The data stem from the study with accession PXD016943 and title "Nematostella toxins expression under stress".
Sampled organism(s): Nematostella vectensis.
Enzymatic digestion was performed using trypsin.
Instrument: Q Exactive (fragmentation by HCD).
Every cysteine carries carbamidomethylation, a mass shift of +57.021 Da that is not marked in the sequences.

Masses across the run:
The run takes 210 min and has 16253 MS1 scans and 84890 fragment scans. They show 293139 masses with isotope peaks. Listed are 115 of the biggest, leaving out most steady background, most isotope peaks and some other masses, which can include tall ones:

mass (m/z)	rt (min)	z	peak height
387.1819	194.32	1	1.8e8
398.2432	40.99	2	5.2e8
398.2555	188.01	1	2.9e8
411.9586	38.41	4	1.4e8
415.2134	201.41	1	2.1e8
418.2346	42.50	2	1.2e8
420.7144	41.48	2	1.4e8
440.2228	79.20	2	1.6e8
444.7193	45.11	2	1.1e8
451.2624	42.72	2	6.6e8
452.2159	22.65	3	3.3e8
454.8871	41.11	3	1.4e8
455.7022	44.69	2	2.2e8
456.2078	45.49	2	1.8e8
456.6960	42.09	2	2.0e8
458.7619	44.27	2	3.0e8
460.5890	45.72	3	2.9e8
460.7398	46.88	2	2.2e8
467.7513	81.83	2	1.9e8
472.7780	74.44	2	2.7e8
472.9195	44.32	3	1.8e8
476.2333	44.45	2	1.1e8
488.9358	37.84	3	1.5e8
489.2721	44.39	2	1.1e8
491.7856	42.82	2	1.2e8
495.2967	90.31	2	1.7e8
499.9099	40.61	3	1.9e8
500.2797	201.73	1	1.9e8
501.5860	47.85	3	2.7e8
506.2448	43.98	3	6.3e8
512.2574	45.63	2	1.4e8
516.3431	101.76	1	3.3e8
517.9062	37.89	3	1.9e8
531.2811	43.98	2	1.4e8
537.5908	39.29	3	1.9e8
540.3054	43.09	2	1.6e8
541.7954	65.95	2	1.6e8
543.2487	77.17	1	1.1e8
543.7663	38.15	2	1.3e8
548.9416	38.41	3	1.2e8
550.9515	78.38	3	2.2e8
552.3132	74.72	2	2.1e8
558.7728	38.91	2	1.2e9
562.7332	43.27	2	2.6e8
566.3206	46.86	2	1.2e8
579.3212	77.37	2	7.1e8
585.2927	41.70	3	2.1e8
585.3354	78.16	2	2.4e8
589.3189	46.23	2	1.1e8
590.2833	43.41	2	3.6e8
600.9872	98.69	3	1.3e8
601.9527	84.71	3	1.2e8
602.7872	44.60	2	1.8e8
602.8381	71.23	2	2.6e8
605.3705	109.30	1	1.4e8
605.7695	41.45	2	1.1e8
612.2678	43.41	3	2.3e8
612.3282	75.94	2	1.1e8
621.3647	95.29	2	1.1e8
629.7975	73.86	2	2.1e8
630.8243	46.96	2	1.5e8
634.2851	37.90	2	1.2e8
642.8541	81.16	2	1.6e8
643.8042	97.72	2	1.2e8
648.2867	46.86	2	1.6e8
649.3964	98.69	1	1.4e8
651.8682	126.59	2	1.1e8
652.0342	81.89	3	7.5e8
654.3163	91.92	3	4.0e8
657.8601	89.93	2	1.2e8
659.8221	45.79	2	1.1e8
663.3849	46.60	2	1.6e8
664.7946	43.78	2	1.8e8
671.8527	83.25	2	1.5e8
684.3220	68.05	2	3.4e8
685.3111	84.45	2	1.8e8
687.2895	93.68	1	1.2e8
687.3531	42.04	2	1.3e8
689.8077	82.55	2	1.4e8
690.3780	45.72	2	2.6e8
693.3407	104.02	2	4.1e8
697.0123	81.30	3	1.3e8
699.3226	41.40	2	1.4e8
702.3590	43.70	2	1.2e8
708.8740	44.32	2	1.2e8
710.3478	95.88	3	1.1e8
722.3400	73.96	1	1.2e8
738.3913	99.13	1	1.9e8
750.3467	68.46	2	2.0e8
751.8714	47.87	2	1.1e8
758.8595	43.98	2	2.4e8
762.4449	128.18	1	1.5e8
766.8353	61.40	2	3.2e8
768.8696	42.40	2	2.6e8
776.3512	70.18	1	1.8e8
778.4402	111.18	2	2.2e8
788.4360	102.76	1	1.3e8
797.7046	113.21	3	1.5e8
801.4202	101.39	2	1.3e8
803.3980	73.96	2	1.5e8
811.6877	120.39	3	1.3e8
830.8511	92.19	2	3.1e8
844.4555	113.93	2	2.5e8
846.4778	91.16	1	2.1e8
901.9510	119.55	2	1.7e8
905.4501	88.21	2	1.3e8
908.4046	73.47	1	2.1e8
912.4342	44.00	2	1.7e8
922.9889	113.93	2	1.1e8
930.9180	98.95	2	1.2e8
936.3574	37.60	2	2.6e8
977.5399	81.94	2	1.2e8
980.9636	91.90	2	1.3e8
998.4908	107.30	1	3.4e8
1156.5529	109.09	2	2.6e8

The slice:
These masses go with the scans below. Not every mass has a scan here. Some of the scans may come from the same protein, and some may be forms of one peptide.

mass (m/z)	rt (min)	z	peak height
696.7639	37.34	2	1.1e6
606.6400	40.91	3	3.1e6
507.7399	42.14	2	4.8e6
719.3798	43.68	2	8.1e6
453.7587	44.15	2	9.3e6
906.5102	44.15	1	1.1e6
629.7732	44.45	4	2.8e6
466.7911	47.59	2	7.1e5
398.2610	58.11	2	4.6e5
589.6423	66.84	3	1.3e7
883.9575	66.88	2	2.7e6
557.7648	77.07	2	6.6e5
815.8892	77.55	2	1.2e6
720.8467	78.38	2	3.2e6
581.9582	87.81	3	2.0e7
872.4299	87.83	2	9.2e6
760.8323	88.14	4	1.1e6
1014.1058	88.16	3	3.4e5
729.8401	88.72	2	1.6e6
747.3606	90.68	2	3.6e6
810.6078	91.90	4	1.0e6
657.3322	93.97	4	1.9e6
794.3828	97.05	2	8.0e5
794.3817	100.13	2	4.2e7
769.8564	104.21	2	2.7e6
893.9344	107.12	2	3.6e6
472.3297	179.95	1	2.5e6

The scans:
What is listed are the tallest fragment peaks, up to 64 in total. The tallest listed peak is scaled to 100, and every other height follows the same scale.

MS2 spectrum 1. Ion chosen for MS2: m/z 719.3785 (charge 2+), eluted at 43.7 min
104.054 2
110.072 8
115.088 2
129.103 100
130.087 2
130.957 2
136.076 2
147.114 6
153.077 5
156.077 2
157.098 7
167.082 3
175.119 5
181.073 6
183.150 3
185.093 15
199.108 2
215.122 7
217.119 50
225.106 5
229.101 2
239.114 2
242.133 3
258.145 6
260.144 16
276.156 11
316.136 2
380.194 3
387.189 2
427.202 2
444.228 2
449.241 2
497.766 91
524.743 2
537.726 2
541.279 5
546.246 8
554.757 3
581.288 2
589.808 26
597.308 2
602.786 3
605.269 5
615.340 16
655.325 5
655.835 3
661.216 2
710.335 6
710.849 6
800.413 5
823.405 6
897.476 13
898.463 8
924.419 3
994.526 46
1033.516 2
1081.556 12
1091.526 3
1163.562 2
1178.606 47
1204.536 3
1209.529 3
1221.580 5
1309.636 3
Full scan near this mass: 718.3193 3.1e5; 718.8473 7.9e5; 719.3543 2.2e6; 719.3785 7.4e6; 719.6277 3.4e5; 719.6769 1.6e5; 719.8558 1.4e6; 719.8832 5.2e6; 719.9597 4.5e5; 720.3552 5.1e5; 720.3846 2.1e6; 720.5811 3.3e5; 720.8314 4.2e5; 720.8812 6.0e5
Match: KMPSPPGQPLEEK
Assignment confidence: very high, 99%
Next best: nothing close
From: Uncharacterized protein (NEMVEDRAFT_v1g243058, A7S5T2)
Assignments:
129.103  y1-H2O
497.766  y9^2
1178.606  y11
994.526  y9
589.808  y11^2
615.340  y5
260.144  b2
185.093  internal-PS
897.476  y8
1081.556  y10
276.156  y2
157.098  internal-PS-CO
147.114  y1
258.145  y2-H2O
710.849  p-NH3^2
823.405  b8
541.279  b5
800.413  y7
655.325  y12^2
1309.636  y12
380.194  internal-PPGQ
242.133  b2-H2O
167.082  internal-PS-H2O
444.228  b4
316.136  internal-MPS
130.087  y1-NH3
104.054  imm(M)
229.101  internal-MP
449.241  y8^2
427.202  b4-NH3
581.288  y11-NH3^2
387.189  y3-H2O

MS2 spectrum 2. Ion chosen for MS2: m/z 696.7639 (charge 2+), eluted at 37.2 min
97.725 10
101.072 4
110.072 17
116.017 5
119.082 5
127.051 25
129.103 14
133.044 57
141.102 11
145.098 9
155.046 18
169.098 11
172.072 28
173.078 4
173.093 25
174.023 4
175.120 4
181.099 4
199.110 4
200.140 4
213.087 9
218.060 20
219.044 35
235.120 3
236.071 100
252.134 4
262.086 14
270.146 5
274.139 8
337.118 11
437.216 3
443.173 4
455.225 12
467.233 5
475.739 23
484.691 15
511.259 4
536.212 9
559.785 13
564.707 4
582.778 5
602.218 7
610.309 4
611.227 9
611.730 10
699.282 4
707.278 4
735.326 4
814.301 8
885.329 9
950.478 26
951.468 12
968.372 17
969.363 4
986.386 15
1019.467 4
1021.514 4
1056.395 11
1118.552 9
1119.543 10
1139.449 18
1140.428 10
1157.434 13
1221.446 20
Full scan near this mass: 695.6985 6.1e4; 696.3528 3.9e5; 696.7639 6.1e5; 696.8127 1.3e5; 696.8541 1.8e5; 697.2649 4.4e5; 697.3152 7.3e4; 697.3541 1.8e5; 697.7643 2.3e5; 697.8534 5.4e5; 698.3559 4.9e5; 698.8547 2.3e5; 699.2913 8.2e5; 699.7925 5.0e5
Match: GNPDGEHYDATCG
Assignment confidence: moderate, 65%
Next best: nothing close
From: Uncharacterized protein (NEMVEDRAFT_v1g243058, A7S5T2), if the peptide is right
Assignments:
236.071  y2
133.044  imm(C(cam))
172.072  b2
218.060  y2-H2O
1221.446  y11
1139.449  b11-H2O
155.046  b2-NH3
110.072  imm(H)
1157.434  b11
337.118  y3
1056.395  b10
1140.428  b11-NH3
611.730  y11^2+i
611.227  y11^2
536.212  internal-PDGEH
602.218  y11-H2O^2
707.278  b7
173.078  b2+i

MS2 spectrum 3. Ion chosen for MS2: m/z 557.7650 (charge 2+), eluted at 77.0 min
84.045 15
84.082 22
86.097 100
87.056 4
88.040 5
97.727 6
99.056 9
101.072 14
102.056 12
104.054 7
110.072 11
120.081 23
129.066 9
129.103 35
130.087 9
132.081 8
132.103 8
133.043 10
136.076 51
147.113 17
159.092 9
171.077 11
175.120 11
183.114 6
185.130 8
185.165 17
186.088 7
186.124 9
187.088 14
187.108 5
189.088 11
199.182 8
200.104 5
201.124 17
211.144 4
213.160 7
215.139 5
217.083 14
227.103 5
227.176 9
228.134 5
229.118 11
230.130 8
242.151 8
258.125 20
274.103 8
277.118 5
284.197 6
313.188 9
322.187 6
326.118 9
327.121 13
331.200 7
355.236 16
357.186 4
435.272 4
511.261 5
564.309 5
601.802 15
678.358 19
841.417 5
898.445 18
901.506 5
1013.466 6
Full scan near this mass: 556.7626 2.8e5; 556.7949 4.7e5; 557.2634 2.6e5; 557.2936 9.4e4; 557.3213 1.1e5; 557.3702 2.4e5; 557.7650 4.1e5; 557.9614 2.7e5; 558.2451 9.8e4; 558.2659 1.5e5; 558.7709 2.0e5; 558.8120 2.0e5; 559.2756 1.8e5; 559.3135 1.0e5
Match: TDGYNEIFR
Assignment confidence: very high, 99%
Next best: nothing close
From: Uncharacterized protein (NEMVEDRAFT_v1g243058, A7S5T2)
Assignments:
86.097  imm(L/I)
136.076  imm(Y)
120.081  imm(F)
678.358  y5
898.445  y7
84.045  imm(E-H2O)
217.083  b2
102.056  imm(E)
189.088  a2
175.120  y1
274.103  b3
322.187  y2
1013.466  y8
564.309  y4
88.040  imm(D)
841.417  y6
435.272  y3
87.056  imm(N)

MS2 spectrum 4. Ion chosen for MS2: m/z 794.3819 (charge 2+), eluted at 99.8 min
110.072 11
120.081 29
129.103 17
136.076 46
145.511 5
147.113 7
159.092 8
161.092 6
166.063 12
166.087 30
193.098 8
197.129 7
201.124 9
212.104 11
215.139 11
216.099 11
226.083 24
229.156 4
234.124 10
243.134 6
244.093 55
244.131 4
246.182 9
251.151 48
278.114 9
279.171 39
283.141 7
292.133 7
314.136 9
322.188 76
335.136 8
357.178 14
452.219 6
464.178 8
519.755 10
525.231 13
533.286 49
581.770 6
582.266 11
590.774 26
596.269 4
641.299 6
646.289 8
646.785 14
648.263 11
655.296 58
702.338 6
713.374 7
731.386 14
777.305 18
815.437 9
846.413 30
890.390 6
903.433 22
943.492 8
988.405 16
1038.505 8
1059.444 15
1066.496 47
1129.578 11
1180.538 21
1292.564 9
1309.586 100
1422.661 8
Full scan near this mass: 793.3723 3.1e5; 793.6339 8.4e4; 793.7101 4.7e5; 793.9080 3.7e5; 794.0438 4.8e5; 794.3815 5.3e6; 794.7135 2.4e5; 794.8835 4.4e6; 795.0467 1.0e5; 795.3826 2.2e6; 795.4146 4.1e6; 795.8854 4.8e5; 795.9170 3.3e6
Match: IHAPNPTDGYNEIF
Assignment confidence: very high, 99%
Next best: nothing close
From: Uncharacterized protein (NEMVEDRAFT_v1g243058, A7S5T2)
Assignments:
1309.586  b12
322.188  b3
655.296  b12^2
244.093  internal-NE
533.286  b5
251.151  b2
1066.496  b10
136.076  imm(Y)
279.171  y2
166.087  y1
846.413  b8
120.081  imm(F)
590.774  b11^2
226.083  internal-NE-H2O
903.433  b9
1180.538  b11
357.178  internal-NEI
731.386  b7
646.785  b12-NH3^2
525.231  internal-PNPTD
582.266  b11-NH3^2
110.072  imm(H)
216.099  internal-NE-CO
212.104  internal-PN
215.139  internal-EI-CO
648.263  internal-PTDGYN
278.114  internal-YN
314.136  internal-PTD
1292.564  b12-NH3
464.178  internal-GYNE
1422.661  b13
335.136  internal-GYN
646.289  b12-H2O^2
1038.505  a10
283.141  internal-APN
713.374  b7-H2O
243.134  internal-EI
452.219  b9^2
581.770  b11-H2O^2

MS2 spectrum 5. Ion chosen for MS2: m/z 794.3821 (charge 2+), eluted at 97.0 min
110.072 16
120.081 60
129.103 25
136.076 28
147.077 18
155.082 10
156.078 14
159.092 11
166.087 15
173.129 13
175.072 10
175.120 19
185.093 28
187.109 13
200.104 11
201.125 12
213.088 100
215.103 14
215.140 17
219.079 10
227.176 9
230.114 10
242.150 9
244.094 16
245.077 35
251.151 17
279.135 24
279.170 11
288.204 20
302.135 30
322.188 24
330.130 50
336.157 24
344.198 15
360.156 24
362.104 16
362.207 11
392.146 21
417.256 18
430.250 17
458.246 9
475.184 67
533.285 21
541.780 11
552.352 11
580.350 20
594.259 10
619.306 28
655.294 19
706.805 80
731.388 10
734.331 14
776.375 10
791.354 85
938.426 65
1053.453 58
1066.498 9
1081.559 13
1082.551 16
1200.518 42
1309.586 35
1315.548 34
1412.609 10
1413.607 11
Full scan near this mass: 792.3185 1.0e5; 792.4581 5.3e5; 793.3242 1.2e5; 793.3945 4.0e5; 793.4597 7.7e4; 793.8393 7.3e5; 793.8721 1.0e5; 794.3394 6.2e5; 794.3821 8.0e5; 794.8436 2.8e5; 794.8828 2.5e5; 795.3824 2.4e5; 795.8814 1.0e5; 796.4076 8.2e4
The same precursor as scan 4, but 3 min earlier. Shared peaks include that scan's b3, b5, b7, b10, b12, b12^2, y1 and y2.
Match: IHAPNPTDGYNEIF
Assignment confidence: high, 90%
Next best: nothing close
From: Uncharacterized protein (NEMVEDRAFT_v1g243058, A7S5T2)
Assignments:
120.081  imm(F)
1309.586  b12
136.076  imm(Y)
322.188  b3
533.285  b5
655.294  b12^2
251.151  b2
110.072  imm(H)
166.087  y1
279.170  y2
731.388  b7
1066.498  b10

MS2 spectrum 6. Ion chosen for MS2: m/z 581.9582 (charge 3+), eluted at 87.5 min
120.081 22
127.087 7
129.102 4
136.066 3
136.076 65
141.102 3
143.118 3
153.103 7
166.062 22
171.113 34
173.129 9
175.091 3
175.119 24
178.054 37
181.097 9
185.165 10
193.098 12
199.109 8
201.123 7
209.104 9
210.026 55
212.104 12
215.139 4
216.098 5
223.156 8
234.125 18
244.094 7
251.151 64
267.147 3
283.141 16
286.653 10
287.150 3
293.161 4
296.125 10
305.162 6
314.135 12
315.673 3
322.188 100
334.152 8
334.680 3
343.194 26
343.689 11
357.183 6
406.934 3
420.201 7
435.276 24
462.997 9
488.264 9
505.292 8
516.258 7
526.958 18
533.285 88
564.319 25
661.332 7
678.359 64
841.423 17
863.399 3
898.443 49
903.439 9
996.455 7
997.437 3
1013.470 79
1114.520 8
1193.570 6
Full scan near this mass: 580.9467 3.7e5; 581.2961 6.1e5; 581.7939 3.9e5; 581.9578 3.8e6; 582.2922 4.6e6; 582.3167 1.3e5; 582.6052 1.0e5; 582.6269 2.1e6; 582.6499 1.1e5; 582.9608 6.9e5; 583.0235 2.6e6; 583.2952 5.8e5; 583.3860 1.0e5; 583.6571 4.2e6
Compared with scan 5, the neutral mass is about 156.10 Da heavier. The peaks in common include scan 5's b2, b3 and b5. Shifted by that mass: that scan's y2 to 435.276 (y3 here).
Match: IHAPNPTDGYNEIFR
Assignment confidence: very high, 99%
Next best: nothing close
From: Uncharacterized protein (NEMVEDRAFT_v1g243058, A7S5T2)
Assignments:
322.188  b3
533.285  b5
1013.470  y8
136.076  imm(Y)
678.359  y5
251.151  b2
898.443  y7
171.113  internal-PT-CO
564.319  y4
435.276  y3
175.119  y1
120.081  imm(F)
841.423  y6
283.141  internal-APN
314.135  internal-PTD
212.104  internal-PN
296.125  internal-PTD-H2O
181.097  internal-PT-H2O
209.104  internal-HA
903.439  b9
223.156  a2
199.109  internal-PT
505.292  a5
1114.520  y9
661.332  y5-NH3
516.258  b5-NH3
244.094  internal-NE
420.201  internal-HAPN
1193.570  y10-H2O
305.162  y2-NH3
216.098  internal-NE-CO
267.147  b5^2
315.673  b6^2

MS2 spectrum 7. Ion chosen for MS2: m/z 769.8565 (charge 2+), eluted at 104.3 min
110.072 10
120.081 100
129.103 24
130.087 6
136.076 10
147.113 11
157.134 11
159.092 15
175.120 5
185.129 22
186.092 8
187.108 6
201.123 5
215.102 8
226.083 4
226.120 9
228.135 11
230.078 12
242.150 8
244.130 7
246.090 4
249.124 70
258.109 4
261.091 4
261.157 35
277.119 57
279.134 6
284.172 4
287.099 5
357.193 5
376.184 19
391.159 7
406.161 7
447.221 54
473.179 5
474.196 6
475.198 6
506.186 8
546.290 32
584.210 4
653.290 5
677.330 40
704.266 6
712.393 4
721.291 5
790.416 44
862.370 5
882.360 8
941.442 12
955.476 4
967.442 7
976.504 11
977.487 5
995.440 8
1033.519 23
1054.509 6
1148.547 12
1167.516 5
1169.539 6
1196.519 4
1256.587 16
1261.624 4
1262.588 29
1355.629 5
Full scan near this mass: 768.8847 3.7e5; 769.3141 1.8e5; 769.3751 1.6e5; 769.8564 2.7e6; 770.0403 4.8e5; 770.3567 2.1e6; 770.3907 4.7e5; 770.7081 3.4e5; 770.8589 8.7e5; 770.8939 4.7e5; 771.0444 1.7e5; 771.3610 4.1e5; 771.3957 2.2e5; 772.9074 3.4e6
Match: FENDGWLMVADNK
Assignment confidence: very high, 99%
Next best: nothing close
From: Uncharacterized protein (NEMVEDRAFT_v1g243058, A7S5T2)
Assignments:
120.081  imm(F)
249.124  a2
277.119  b2
447.221  y4
790.416  y7
677.330  y6
261.157  y2
546.290  y5
1262.588  y11
129.103  y1-H2O
1033.519  y9
376.184  y3
159.092  imm(W)
230.078  internal-ND
1148.547  y10
976.504  y8
147.113  y1
506.186  b4
244.130  y2-NH3
391.159  b3
130.087  y1-NH3
473.179  internal-NDGW
357.193  internal-GWL
862.370  b7
287.099  internal-NDG

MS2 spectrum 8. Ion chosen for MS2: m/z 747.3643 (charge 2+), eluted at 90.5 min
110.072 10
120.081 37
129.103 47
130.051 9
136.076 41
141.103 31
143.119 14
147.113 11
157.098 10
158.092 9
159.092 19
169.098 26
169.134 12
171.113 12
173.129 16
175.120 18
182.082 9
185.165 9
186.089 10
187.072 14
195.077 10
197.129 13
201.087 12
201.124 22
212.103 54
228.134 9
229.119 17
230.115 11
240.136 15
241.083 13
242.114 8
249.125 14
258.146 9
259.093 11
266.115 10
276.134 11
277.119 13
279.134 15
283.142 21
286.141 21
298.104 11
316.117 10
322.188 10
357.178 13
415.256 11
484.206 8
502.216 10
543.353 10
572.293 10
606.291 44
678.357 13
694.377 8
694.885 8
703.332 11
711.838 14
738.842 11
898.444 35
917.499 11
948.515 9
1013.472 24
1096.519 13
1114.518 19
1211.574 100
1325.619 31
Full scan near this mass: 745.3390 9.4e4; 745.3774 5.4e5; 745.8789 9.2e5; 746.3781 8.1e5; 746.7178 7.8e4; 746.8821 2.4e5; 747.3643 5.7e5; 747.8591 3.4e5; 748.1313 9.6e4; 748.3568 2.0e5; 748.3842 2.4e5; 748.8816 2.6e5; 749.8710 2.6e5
Compared with scan 6, this peptide measures about 250.14 Da lighter. Recurring here: that scan's y1, y5, y7, y8 and y9. Moved by the same mass: that scan's b5 to 283.142 (b3 here).
Match: APNPTDGYNEIFR
Assignment confidence: very high, 99%
Next best: nothing close
From: Uncharacterized protein (NEMVEDRAFT_v1g243058, A7S5T2)
Assignments:
1211.574  y10
212.103  internal-PN
606.291  y10^2
136.076  imm(Y)
120.081  imm(F)
898.444  y7
1325.619  y11
141.103  a2
169.098  b2
1013.472  y8
283.142  b3
1114.518  y9
175.120  y1
711.838  y12^2
678.357  y5
1096.519  y9-H2O
357.178  internal-NEI
703.332  y12-NH3^2
738.842  p-NH3^2
266.115  b3-NH3
322.188  y2
158.092  y1-NH3

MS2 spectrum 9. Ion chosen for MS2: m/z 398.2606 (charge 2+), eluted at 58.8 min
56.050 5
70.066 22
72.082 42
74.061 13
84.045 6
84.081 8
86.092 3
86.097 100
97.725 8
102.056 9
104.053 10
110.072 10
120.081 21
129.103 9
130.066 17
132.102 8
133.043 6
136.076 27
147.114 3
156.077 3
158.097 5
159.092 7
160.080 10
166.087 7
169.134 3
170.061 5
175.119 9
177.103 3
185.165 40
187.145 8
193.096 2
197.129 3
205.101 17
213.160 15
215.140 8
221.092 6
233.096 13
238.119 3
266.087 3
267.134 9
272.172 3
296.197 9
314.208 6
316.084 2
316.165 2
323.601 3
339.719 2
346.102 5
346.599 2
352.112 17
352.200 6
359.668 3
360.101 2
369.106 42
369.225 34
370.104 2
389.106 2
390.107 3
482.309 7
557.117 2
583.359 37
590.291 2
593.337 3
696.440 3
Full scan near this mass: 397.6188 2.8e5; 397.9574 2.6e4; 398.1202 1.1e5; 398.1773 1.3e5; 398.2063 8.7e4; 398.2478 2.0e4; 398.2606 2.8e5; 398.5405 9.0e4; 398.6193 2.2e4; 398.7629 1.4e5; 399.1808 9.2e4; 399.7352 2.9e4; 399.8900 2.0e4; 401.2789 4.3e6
Match: VLTIPPR
Assignment confidence: very high, 99%
Next best: nothing close
From: Uncharacterized protein (NEMVEDRAFT_v1g243058, A7S5T2)
Assignments:
86.097  imm(L/I)
72.082  imm(V)
185.165  a2
583.359  y5
369.225  y3
70.066  imm(P)
213.160  b2
74.061  imm(T)
296.197  b3-H2O
175.119  y1
187.145  internal-LT-CO
215.140  internal-LT
482.309  y4
314.208  b3
352.200  y3-NH3
197.129  internal-LT-H2O
696.440  y6
272.172  y2
339.719  y6-H2O^2

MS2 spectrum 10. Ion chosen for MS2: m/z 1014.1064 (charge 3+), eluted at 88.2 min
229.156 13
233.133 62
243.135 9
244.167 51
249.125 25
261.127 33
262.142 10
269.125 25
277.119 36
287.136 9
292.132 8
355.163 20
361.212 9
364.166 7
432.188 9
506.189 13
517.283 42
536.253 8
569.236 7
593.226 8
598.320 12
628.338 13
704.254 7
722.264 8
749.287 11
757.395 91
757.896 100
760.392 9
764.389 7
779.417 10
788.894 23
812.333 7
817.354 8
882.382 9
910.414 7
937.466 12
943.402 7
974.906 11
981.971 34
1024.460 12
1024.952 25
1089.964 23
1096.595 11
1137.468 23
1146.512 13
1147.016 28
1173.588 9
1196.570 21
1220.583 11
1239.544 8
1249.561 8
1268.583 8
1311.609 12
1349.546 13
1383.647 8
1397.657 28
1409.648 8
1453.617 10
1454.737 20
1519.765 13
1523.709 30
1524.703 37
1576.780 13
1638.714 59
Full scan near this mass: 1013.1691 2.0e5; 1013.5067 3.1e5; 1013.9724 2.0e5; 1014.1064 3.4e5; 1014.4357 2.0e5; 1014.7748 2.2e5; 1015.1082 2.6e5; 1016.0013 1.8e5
Match: FENDGWLMVADNKGNPDGEHYDATCGK
Assignment confidence: high, 90%
Next best: nothing close
From: Uncharacterized protein (NEMVEDRAFT_v1g243058, A7S5T2)
Assignments:
277.119  b2
1147.016  y21^2+i
249.125  a2
1089.964  y20^2
1137.468  y10
1349.546  y12
506.189  b4
1146.512  y21^2
974.906  y18^2
749.287  b6
536.253  y5
1239.544  y22^2
569.236  y10^2
943.402  b17-H2O^2
364.166  y3

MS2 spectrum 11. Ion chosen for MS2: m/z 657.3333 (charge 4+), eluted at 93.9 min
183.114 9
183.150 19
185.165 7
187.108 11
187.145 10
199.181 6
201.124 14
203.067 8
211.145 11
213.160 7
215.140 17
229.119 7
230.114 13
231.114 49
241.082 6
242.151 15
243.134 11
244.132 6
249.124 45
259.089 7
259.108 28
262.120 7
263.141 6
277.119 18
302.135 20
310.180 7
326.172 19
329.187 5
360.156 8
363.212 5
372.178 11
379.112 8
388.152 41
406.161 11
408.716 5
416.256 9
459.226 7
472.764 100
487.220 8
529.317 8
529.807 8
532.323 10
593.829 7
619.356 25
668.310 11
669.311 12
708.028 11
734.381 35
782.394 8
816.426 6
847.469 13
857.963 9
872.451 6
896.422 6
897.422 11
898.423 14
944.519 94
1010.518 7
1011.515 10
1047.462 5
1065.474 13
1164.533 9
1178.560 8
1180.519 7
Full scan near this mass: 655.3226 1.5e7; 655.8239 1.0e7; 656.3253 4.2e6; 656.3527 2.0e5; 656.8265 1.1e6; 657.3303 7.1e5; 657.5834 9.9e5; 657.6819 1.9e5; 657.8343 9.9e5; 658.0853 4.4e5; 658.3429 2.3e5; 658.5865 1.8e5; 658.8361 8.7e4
Match: EFEVGEDKYTIEEIPLDSGATRK
Assignment confidence: high, 90%
Next best: nothing close
From: Uncharacterized protein (NEMVEDRAFT_v1g243058, A7S5T2)
Assignments:
472.764  y9^2
944.519  y9
249.124  a2
388.152  b3-H2O
734.381  y7
259.108  b2-H2O
619.356  y6
183.150  internal-IP-CO
326.172  internal-PLD
277.119  b2
215.140  internal-TI
201.124  internal-EV-CO
847.469  y8
230.114  internal-GAT
406.161  b3
243.134  internal-IE
372.178  internal-IEE
211.145  internal-IP
708.028  y19^3
532.323  y5
187.145  internal-TI-CO
487.220  b4-H2O
203.067  internal-DS
1180.519  b10-H2O
229.119  internal-EV
310.180  y6^2
593.829  y11^2
244.132  internal-DK

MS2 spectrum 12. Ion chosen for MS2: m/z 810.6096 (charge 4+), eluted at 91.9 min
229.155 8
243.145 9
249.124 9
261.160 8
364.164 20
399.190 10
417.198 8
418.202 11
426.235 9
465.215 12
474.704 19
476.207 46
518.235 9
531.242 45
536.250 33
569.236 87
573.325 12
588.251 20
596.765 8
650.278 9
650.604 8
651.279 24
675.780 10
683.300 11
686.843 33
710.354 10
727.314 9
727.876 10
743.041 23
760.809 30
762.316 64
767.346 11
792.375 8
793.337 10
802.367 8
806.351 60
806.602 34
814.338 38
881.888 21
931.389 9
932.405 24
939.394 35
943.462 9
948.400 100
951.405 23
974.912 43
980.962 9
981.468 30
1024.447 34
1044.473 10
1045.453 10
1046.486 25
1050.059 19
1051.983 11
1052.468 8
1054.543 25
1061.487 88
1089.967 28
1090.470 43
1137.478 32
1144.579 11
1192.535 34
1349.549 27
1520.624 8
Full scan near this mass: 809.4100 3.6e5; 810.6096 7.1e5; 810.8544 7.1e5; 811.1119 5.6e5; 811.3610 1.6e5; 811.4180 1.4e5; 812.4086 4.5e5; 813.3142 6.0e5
Compared with scan 10, this peptide measures about 199.11 Da heavier. The peaks in common include scan 10's y3, y5, y10, y10^2, y12, y18^2 and y20^2. Moved by the same mass: that scan's b6 to 948.400 (b7 here).
Match: (+43.01)-RFENDGWLMVADNKGNPDGEHYDATCGK
Assignment confidence: moderate, 75%
Next best: nothing close
From: Uncharacterized protein (NEMVEDRAFT_v1g243058, A7S5T2), if the peptide is right
Assignments:
948.400  b7
1061.487  b8
569.236  y10^2
762.316  b6
806.351  p-NH3^4
476.207  y8^2
531.242  b8^2
974.912  y18^2
1090.470  y20^2+i
814.338  y7
939.394  y17^2
1192.535  b9
806.602  p-NH3^4+i
1024.447  y19^2
536.250  y5
1137.478  y10
760.809  y14^2
1089.967  y20^2
1349.549  y12
651.279  y6
951.405  y8
881.888  y16^2
364.164  y3
588.251  y16^3
474.704  b7^2
465.215  y4
1051.983  b18^2
683.300  y19^3
1044.473  b8-NH3
650.278  y18^3
518.235  y5-H2O
243.145  internal-NK
596.765  b9^2
1520.624  y14

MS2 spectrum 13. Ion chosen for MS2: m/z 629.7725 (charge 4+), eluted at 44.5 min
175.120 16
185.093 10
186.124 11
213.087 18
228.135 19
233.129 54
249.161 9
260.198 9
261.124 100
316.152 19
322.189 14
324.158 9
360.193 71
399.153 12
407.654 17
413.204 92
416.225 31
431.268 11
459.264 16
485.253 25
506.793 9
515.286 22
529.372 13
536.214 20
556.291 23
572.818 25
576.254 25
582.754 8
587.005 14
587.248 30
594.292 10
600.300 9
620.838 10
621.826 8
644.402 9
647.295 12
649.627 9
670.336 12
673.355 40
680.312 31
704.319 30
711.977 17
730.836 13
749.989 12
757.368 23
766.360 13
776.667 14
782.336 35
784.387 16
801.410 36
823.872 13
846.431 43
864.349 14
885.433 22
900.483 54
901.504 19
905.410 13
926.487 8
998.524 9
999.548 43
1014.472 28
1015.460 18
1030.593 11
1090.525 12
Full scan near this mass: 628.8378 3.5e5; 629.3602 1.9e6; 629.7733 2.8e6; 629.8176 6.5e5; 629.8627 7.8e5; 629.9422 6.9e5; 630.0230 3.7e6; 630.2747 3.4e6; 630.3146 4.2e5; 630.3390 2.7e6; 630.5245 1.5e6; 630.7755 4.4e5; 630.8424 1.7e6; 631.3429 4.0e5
Match: GNPDGEHYDATCGKEQSNAYFR
Assignment confidence: very high, 99%
Next best: nothing close
From: Uncharacterized protein (NEMVEDRAFT_v1g243058, A7S5T2)
Assignments:
782.336  y20^3
680.312  y11^2
587.248  b16^3
1014.472  y8
485.253  y3
757.368  y6
556.291  y4
885.433  y7
536.214  internal-PDGEH
175.120  y1
587.005  y20^4
322.189  y2
730.836  y12^2
766.360  y13^2
823.872  y14^2
905.410  y15^2
670.336  y5
399.153  internal-PDGE
749.989  y19^3
649.627  y16^3
600.300  y10^2
Probably co-isolated: PYVVQGTPEAAK (2+, m/z 630.34): b2 261.124, b3 360.193, b4 459.264, y5 515.286, y7 673.355, y8 801.410, y9 900.483, y10 999.548

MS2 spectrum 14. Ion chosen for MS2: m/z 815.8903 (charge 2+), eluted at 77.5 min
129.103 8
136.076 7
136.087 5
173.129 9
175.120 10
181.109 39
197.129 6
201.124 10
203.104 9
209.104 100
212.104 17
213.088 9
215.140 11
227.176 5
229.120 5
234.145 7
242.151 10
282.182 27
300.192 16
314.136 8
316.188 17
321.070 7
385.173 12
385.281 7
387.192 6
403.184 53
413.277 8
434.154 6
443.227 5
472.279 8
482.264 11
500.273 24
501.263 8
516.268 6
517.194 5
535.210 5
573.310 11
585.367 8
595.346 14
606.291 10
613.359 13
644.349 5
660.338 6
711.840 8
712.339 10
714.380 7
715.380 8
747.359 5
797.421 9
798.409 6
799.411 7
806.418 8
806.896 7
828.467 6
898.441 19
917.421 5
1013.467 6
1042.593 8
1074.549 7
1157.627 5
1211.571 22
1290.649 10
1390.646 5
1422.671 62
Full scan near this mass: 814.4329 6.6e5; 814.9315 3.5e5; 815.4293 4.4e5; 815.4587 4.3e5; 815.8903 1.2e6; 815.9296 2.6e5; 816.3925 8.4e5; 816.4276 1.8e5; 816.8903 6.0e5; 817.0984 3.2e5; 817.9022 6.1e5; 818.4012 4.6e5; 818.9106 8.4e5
Against scan 6, the neutral mass is about 113.09 Da lighter. The peaks in common include scan 6's y1, y7 and y8. Shifted by that mass: that scan's b3 to 209.104 (b2 here).
Match: HAPNPTDGYNEIFR
Assignment confidence: high, 85%
Next best: nothing close
From: Uncharacterized protein (NEMVEDRAFT_v1g243058, A7S5T2)
Assignments:
209.104  b2
1422.671  y12
181.109  a2
1211.571  y10
898.441  y7
712.339  y12^2+i
175.120  y1
606.291  y10^2
711.840  y12^2
314.136  internal-PTD
136.076  imm(Y)
1013.467  y8
747.359  y13^2

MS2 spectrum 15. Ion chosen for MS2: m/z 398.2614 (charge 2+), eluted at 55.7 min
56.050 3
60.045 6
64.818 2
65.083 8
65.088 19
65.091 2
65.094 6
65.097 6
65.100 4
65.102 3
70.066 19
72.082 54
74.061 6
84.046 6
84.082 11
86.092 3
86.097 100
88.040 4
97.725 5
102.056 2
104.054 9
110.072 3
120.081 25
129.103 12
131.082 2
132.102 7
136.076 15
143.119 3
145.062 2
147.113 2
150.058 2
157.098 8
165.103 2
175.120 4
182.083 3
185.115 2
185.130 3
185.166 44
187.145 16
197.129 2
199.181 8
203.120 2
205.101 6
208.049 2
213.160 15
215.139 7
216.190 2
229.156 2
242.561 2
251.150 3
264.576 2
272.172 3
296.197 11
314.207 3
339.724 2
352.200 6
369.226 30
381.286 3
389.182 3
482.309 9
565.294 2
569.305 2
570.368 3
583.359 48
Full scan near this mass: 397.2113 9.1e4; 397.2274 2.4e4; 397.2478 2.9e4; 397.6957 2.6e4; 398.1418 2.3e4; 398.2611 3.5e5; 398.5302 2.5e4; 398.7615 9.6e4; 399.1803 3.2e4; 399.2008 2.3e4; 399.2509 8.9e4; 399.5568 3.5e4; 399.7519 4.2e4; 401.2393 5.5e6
Same precursor as scan 9, but 3 min earlier. The peaks in common include that scan's b2, b3, y1, y2, y3, y4 and y5.
Match: VLTIPPR
Assignment confidence: high, 95%
Next best: nothing close
From: Uncharacterized protein (NEMVEDRAFT_v1g243058, A7S5T2)
Assignments:
86.097  imm(L/I)
72.082  imm(V)
583.359  y5
185.166  a2
369.226  y3
70.066  imm(P)
187.145  internal-LT-CO
213.160  b2
296.197  b3-H2O
482.309  y4
215.139  internal-LT
74.061  imm(T)
352.200  y3-NH3
175.120  y1
314.207  b3
272.172  y2
339.724  y6-H2O^2
197.129  internal-LT-H2O

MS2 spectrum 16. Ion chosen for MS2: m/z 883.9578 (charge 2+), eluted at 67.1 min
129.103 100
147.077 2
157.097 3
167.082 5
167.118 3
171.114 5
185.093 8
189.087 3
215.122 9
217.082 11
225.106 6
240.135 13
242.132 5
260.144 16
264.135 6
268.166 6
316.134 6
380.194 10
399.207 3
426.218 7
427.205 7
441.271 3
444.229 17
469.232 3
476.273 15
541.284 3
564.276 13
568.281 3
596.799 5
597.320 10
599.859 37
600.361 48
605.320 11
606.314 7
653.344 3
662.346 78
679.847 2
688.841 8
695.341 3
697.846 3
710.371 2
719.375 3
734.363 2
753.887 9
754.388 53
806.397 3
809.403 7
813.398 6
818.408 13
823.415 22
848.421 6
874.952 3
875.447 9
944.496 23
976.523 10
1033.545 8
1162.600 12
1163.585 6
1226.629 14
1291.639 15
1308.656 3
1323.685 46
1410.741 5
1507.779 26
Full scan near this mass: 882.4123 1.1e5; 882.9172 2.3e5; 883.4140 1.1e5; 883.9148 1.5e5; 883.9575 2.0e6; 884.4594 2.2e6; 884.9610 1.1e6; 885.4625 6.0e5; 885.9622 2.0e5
Relative to scan 1, this peptide measures about 329.16 Da heavier. Shared peaks include that scan's b2, b4, b5 and b8. Shifted by that mass: scan 1's y1 to 476.273 (y4 here), y2 to 605.320 (y5 here), y5 to 944.496 (y8 here), y8 to 1226.629 (y11 here), y9 to 1323.685 (y12 here).
Match: KMPSPPGQPLEEKSEL
Assignment confidence: very high, 99%
Next best: nothing close
From: Uncharacterized protein (NEMVEDRAFT_v1g243058, A7S5T2)
Assignments:
662.346  y12^2
754.388  y14^2
1323.685  y12
1507.779  y14
944.496  y8
823.415  b8
444.229  b4
260.144  b2
476.273  y4
1291.639  b12
1226.629  y11
564.276  internal-PSPPGQ
818.408  b15^2
1162.600  b11
605.320  y5
217.082  internal-SE
380.194  internal-PPGQ
875.447  p-NH3^2
753.887  b14^2
185.093  internal-PS
1033.545  b10
426.218  b4-H2O
809.403  b15-H2O^2
427.205  b4-NH3
316.134  internal-MPS
167.082  internal-PS-H2O
242.132  b2-H2O
874.952  p-H2O^2
189.087  internal-SE-CO
469.232  internal-PLEE
653.344  y12-H2O^2
157.097  internal-PS-CO
541.284  b5
806.397  b8-NH3
734.363  y6
710.371  b13^2

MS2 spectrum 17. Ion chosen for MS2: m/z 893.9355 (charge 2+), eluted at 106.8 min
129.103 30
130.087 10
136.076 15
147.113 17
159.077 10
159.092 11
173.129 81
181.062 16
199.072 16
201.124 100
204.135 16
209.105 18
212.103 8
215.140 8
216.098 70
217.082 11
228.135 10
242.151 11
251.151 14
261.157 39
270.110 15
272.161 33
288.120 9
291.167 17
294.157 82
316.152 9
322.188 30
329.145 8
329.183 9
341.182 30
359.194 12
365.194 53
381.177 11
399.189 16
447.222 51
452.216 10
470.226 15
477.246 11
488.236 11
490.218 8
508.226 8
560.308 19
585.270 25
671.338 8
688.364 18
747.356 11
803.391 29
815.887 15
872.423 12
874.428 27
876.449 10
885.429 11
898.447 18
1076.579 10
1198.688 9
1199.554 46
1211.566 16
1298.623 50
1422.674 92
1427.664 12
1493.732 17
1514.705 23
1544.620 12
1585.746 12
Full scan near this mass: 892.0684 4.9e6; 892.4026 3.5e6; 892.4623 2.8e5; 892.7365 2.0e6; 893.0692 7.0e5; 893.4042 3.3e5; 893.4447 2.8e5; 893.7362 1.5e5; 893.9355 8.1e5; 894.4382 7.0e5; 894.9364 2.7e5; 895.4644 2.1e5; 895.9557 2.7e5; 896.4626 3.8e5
Match: (+43.01)-IHAPNPTDGYNEIFR
Assignment confidence: very low, 35%
Next best: nothing close
From: Uncharacterized protein (NEMVEDRAFT_v1g243058, A7S5T2), if the peptide is right
Assignments:
1422.674  y12
294.157  b2
365.194  b3
322.188  y2
129.103  a1
898.447  y7
1211.566  y10
136.076  imm(Y)
815.887  y14^2
747.356  y13^2

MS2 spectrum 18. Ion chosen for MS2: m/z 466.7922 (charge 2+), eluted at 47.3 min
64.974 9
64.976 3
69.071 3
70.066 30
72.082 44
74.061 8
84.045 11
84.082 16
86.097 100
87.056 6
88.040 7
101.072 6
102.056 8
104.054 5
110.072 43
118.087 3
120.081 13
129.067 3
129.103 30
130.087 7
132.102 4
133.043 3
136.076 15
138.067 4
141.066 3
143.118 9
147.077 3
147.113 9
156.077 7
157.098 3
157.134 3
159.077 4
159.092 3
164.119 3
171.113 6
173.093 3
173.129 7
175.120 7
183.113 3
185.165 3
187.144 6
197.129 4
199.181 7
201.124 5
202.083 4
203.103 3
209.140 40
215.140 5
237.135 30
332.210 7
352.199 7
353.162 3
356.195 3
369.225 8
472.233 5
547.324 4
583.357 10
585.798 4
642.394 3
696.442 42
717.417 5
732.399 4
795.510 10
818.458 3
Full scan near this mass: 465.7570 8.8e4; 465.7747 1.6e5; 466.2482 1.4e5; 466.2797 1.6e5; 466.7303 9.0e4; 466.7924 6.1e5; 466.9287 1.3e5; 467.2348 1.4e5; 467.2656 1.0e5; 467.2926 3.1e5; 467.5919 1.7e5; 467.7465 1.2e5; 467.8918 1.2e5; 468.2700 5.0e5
Relative to scan 15, this peptide measures about 137.06 Da heavier. Recurring here: scan 15's y1, y3 and y5.
Match: HVLTIPPR
Assignment confidence: very high, 99%
Next best: nothing close
From: Uncharacterized protein (NEMVEDRAFT_v1g243058, A7S5T2)
Assignments:
86.097  imm(L/I)
72.082  imm(V)
110.072  imm(H)
696.442  y6
209.140  a2
70.066  imm(P)
237.135  b2
583.357  y5
795.510  y7
369.225  y3
74.061  imm(T)
175.120  y1
332.210  b3-H2O
352.199  y3-NH3
187.144  internal-LT-CO
215.140  internal-LT
197.129  internal-LT-H2O

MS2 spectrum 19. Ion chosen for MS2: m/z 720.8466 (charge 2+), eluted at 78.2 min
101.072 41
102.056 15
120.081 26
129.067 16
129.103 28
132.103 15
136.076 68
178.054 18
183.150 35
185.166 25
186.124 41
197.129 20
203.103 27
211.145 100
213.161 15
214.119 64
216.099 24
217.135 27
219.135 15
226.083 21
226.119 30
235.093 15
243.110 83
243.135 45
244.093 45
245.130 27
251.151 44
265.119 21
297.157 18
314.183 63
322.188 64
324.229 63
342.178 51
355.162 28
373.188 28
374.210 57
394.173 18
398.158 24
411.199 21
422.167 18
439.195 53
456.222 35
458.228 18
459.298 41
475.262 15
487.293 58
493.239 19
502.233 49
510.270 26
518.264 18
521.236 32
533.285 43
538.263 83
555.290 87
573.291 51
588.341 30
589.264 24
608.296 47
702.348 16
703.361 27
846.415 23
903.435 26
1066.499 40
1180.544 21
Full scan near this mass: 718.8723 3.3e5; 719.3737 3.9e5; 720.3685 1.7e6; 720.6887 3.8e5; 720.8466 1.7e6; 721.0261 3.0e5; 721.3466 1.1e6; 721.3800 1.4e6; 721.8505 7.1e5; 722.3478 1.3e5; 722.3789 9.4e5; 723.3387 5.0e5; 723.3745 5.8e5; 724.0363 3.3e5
Compared with scan 4, this peptide measures about 147.07 Da lighter. The peaks in common include scan 4's b2, b3, b5, b8, b9, b10 and b11. Moved by the same mass: scan 4's y2 to 132.103 (y1 here).
Match: IHAPNPTDGYNEI
Assignment confidence: very high, 99%
Next best: nothing close
From: Uncharacterized protein (NEMVEDRAFT_v1g243058, A7S5T2)
Assignments:
136.076  imm(Y)
322.188  b3
243.135  y2-H2O
251.151  b2
533.285  b5
1066.499  b10
903.435  b9
846.415  b8
1180.544  b11
132.103  y1
102.056  imm(E)

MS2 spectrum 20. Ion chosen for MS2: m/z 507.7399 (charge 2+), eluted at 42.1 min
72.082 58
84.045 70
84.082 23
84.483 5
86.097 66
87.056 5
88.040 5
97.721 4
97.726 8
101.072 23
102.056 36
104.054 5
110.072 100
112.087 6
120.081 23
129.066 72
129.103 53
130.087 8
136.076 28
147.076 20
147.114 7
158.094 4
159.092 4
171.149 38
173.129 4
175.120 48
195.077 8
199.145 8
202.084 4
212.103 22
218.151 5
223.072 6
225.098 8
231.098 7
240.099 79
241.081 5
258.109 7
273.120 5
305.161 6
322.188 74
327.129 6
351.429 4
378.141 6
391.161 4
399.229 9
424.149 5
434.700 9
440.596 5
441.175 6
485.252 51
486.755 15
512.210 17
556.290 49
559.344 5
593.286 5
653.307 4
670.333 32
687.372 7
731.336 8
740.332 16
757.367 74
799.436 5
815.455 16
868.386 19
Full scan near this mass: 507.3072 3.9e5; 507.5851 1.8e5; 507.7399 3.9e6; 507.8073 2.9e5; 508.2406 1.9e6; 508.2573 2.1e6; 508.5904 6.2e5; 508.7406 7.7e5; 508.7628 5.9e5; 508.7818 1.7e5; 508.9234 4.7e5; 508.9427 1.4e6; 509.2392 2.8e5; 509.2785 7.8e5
Against scan 13, the neutral mass is about 1501.60 Da lighter. Recurring here: that scan's y1, y2, y3, y4, y5 and y6.
Match: EQSNAYFR
Assignment confidence: very high, 99%
Next best: nothing close
From: Uncharacterized protein (NEMVEDRAFT_v1g243058, A7S5T2)
Assignments:
240.099  b2-H2O
322.188  y2
757.367  y6
84.045  imm(E-H2O)
485.252  y3
556.290  y4
175.120  y1
102.056  a1
670.333  y5
136.076  imm(Y)
120.081  imm(F)
101.072  imm(Q)
512.210  b5-H2O
740.332  y6-NH3
434.700  y7-NH3^2
258.109  b2
327.129  b3-H2O
112.087  imm(R-NH3)
441.175  b4-H2O
305.161  y2-NH3
241.081  b2-NH3
273.120  internal-SNA
87.056  imm(N)
653.307  y5-NH3
202.084  internal-SN
158.094  y1-NH3

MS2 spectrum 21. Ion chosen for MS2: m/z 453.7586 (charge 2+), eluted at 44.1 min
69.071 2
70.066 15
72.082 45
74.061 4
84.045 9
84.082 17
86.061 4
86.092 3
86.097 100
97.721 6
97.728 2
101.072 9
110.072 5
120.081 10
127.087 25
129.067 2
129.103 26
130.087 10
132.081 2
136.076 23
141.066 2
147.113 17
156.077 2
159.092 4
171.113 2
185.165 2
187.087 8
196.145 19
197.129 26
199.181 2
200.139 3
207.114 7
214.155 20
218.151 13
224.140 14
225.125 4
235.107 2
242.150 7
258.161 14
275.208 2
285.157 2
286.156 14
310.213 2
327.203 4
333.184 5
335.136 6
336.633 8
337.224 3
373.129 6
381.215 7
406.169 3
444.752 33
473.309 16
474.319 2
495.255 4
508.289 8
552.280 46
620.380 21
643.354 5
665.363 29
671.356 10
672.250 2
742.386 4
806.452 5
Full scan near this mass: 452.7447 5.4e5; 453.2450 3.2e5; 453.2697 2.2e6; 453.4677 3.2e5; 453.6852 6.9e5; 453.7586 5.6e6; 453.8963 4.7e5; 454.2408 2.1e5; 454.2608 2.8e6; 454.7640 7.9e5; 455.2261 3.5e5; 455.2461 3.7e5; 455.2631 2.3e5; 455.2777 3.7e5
Match: QLIGNYAK
Assignment confidence: very high, 99%
Next best: nothing close
From: Uncharacterized protein (NEMVEDRAFT_v1g243058, A7S5T2)
Assignments:
86.097  imm(L/I)
552.280  y5
444.752  p-H2O^2
665.363  y6
129.103  y1-H2O
136.076  imm(Y)
214.155  a2
84.082  imm(K-NH3)
147.113  y1
224.140  b2-H2O
218.151  y2
671.356  b6-H2O
130.087  y1-NH3
84.045  imm(Q-NH3)
101.072  a1
508.289  b5-H2O
381.215  y3
242.150  b2
207.114  internal-YA-CO
335.136  internal-GNY
333.184  y6^2
742.386  b7-H2O
495.255  y4
225.125  b2-NH3
337.224  b3-H2O
200.139  y2-H2O
171.113  internal-IG
285.157  internal-IGN
235.107  internal-YA

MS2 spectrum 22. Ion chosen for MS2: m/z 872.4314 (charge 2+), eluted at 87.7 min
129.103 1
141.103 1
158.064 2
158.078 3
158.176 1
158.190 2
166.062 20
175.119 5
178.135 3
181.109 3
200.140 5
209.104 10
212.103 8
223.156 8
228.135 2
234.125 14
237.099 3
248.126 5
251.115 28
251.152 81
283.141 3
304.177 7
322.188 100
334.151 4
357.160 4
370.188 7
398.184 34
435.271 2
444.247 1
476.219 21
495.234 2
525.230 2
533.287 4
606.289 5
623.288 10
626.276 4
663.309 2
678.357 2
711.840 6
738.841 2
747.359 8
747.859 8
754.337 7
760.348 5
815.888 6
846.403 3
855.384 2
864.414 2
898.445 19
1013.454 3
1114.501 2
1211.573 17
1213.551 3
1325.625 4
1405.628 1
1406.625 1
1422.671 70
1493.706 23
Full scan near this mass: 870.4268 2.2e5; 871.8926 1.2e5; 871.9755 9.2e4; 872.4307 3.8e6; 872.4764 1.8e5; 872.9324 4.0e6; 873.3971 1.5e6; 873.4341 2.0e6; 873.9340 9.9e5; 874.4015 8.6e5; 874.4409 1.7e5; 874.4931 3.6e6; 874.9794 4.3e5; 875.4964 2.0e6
Same neutral mass as scan 6, at another charge and at about the same time. The peaks in common include scan 6's b2, b3, b5, y1, y3, y5 and y7.
Match: IHAPNPTDGYNEIFR
Assignment confidence: very high, 99%
Next best: nothing close
From: Uncharacterized protein (NEMVEDRAFT_v1g243058, A7S5T2)
Assignments:
322.188  b3
251.152  b2
1422.671  b13
1493.706  y13
898.445  y7
1211.573  y10
209.104  internal-HA
747.859  y13^2+i
223.156  a2
747.359  y13^2
212.103  internal-PN
304.177  b3-H2O
711.840  b13^2
815.888  y14^2
606.289  y10^2
175.119  y1
533.287  b5
1325.625  y11
181.109  internal-HA-CO
846.403  b8
283.141  internal-APN
435.271  y3
525.230  internal-PNPTD
663.309  y11^2
678.357  y5
738.841  y13-NH3^2
1406.625  b13-NH3+i
1405.628  b13-NH3

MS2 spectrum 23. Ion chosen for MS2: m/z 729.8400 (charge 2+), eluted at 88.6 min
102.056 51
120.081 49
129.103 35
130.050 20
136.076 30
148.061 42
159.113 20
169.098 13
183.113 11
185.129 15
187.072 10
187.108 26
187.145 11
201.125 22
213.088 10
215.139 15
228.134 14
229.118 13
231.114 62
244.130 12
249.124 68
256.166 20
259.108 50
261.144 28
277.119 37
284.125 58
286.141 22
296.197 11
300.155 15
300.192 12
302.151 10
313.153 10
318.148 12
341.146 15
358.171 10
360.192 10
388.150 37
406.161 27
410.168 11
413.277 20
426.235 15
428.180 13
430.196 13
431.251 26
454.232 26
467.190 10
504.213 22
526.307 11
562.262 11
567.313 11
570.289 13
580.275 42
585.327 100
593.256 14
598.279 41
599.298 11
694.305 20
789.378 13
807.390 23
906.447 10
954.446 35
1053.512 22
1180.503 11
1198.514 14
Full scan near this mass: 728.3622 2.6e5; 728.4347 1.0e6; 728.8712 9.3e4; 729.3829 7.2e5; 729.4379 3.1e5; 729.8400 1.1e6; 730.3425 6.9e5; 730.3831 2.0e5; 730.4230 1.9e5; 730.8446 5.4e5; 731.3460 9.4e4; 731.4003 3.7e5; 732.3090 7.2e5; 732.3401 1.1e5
Match: EFEVGEDKYTIE
Assignment confidence: very high, 99%
Next best: nothing close
From: Uncharacterized protein (NEMVEDRAFT_v1g243058, A7S5T2)
Assignments:
249.124  a2
102.056  a1
259.108  b2-H2O
120.081  imm(F)
148.061  y1
388.150  b3-H2O
277.119  b2
954.446  y8
136.076  imm(Y)
261.144  y2
406.161  b3
1053.512  y9
286.141  internal-EVG
130.050  y1-H2O
1198.514  b10
430.196  internal-GEDK
1180.503  b10-H2O

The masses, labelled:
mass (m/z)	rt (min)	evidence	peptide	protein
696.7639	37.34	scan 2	GNPDGEHYDATCG (uncertain)	Uncharacterized protein (A7S5T2), if the peptide is right
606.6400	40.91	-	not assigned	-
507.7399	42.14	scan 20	EQSNAYFR	Uncharacterized protein (A7S5T2)
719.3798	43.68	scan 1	KMPSPPGQPLEEK	Uncharacterized protein (A7S5T2)
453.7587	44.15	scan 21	QLIGNYAK	Uncharacterized protein (A7S5T2)
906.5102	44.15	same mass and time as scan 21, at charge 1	QLIGNYAK	Uncharacterized protein (A7S5T2)
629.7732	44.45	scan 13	GNPDGEHYDATCGKEQSNAYFR	Uncharacterized protein (A7S5T2)
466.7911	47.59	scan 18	HVLTIPPR	Uncharacterized protein (A7S5T2)
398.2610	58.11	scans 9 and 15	VLTIPPR	Uncharacterized protein (A7S5T2)
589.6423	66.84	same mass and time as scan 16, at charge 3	KMPSPPGQPLEEKSEL	Uncharacterized protein (A7S5T2)
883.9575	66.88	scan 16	KMPSPPGQPLEEKSEL	Uncharacterized protein (A7S5T2)
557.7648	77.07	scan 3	TDGYNEIFR	Uncharacterized protein (A7S5T2)
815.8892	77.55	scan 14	HAPNPTDGYNEIFR	Uncharacterized protein (A7S5T2)
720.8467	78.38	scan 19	IHAPNPTDGYNEI	Uncharacterized protein (A7S5T2)
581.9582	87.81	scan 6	IHAPNPTDGYNEIFR	Uncharacterized protein (A7S5T2)
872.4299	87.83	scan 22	IHAPNPTDGYNEIFR	Uncharacterized protein (A7S5T2)
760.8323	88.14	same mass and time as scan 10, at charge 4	FENDGWLMVADNKGNPDGEHYDATCGK	Uncharacterized protein (A7S5T2)
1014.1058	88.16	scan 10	FENDGWLMVADNKGNPDGEHYDATCGK	Uncharacterized protein (A7S5T2)
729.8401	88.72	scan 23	EFEVGEDKYTIE	Uncharacterized protein (A7S5T2)
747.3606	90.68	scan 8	APNPTDGYNEIFR	Uncharacterized protein (A7S5T2)
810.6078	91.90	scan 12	(+43.01)-RFENDGWLMVADNKGNPDGEHYDATCGK (uncertain)	Uncharacterized protein (A7S5T2), if the peptide is right
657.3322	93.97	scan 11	EFEVGEDKYTIEEIPLDSGATRK	Uncharacterized protein (A7S5T2)
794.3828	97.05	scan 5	IHAPNPTDGYNEIF	Uncharacterized protein (A7S5T2)
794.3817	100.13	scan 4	IHAPNPTDGYNEIF	Uncharacterized protein (A7S5T2)
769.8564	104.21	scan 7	FENDGWLMVADNK	Uncharacterized protein (A7S5T2)
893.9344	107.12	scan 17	(+43.01)-IHAPNPTDGYNEIFR (only a guess)	Uncharacterized protein (A7S5T2), if the peptide is right
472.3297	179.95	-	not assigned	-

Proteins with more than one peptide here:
- Scans 1, 3, 4, 5, 6, 7, 8, 9, 10, 11, 13, 14, 15, 16, 18, 19, 20, 21, 22 and 23: 17 peptides of Uncharacterized protein (NEMVEDRAFT_v1g243058, A7S5T2). These scans cover residues 147-196, 268-275, 282-312 and 314-329 of its 329 residues. Scans 2, 12 and 17 may belong here too.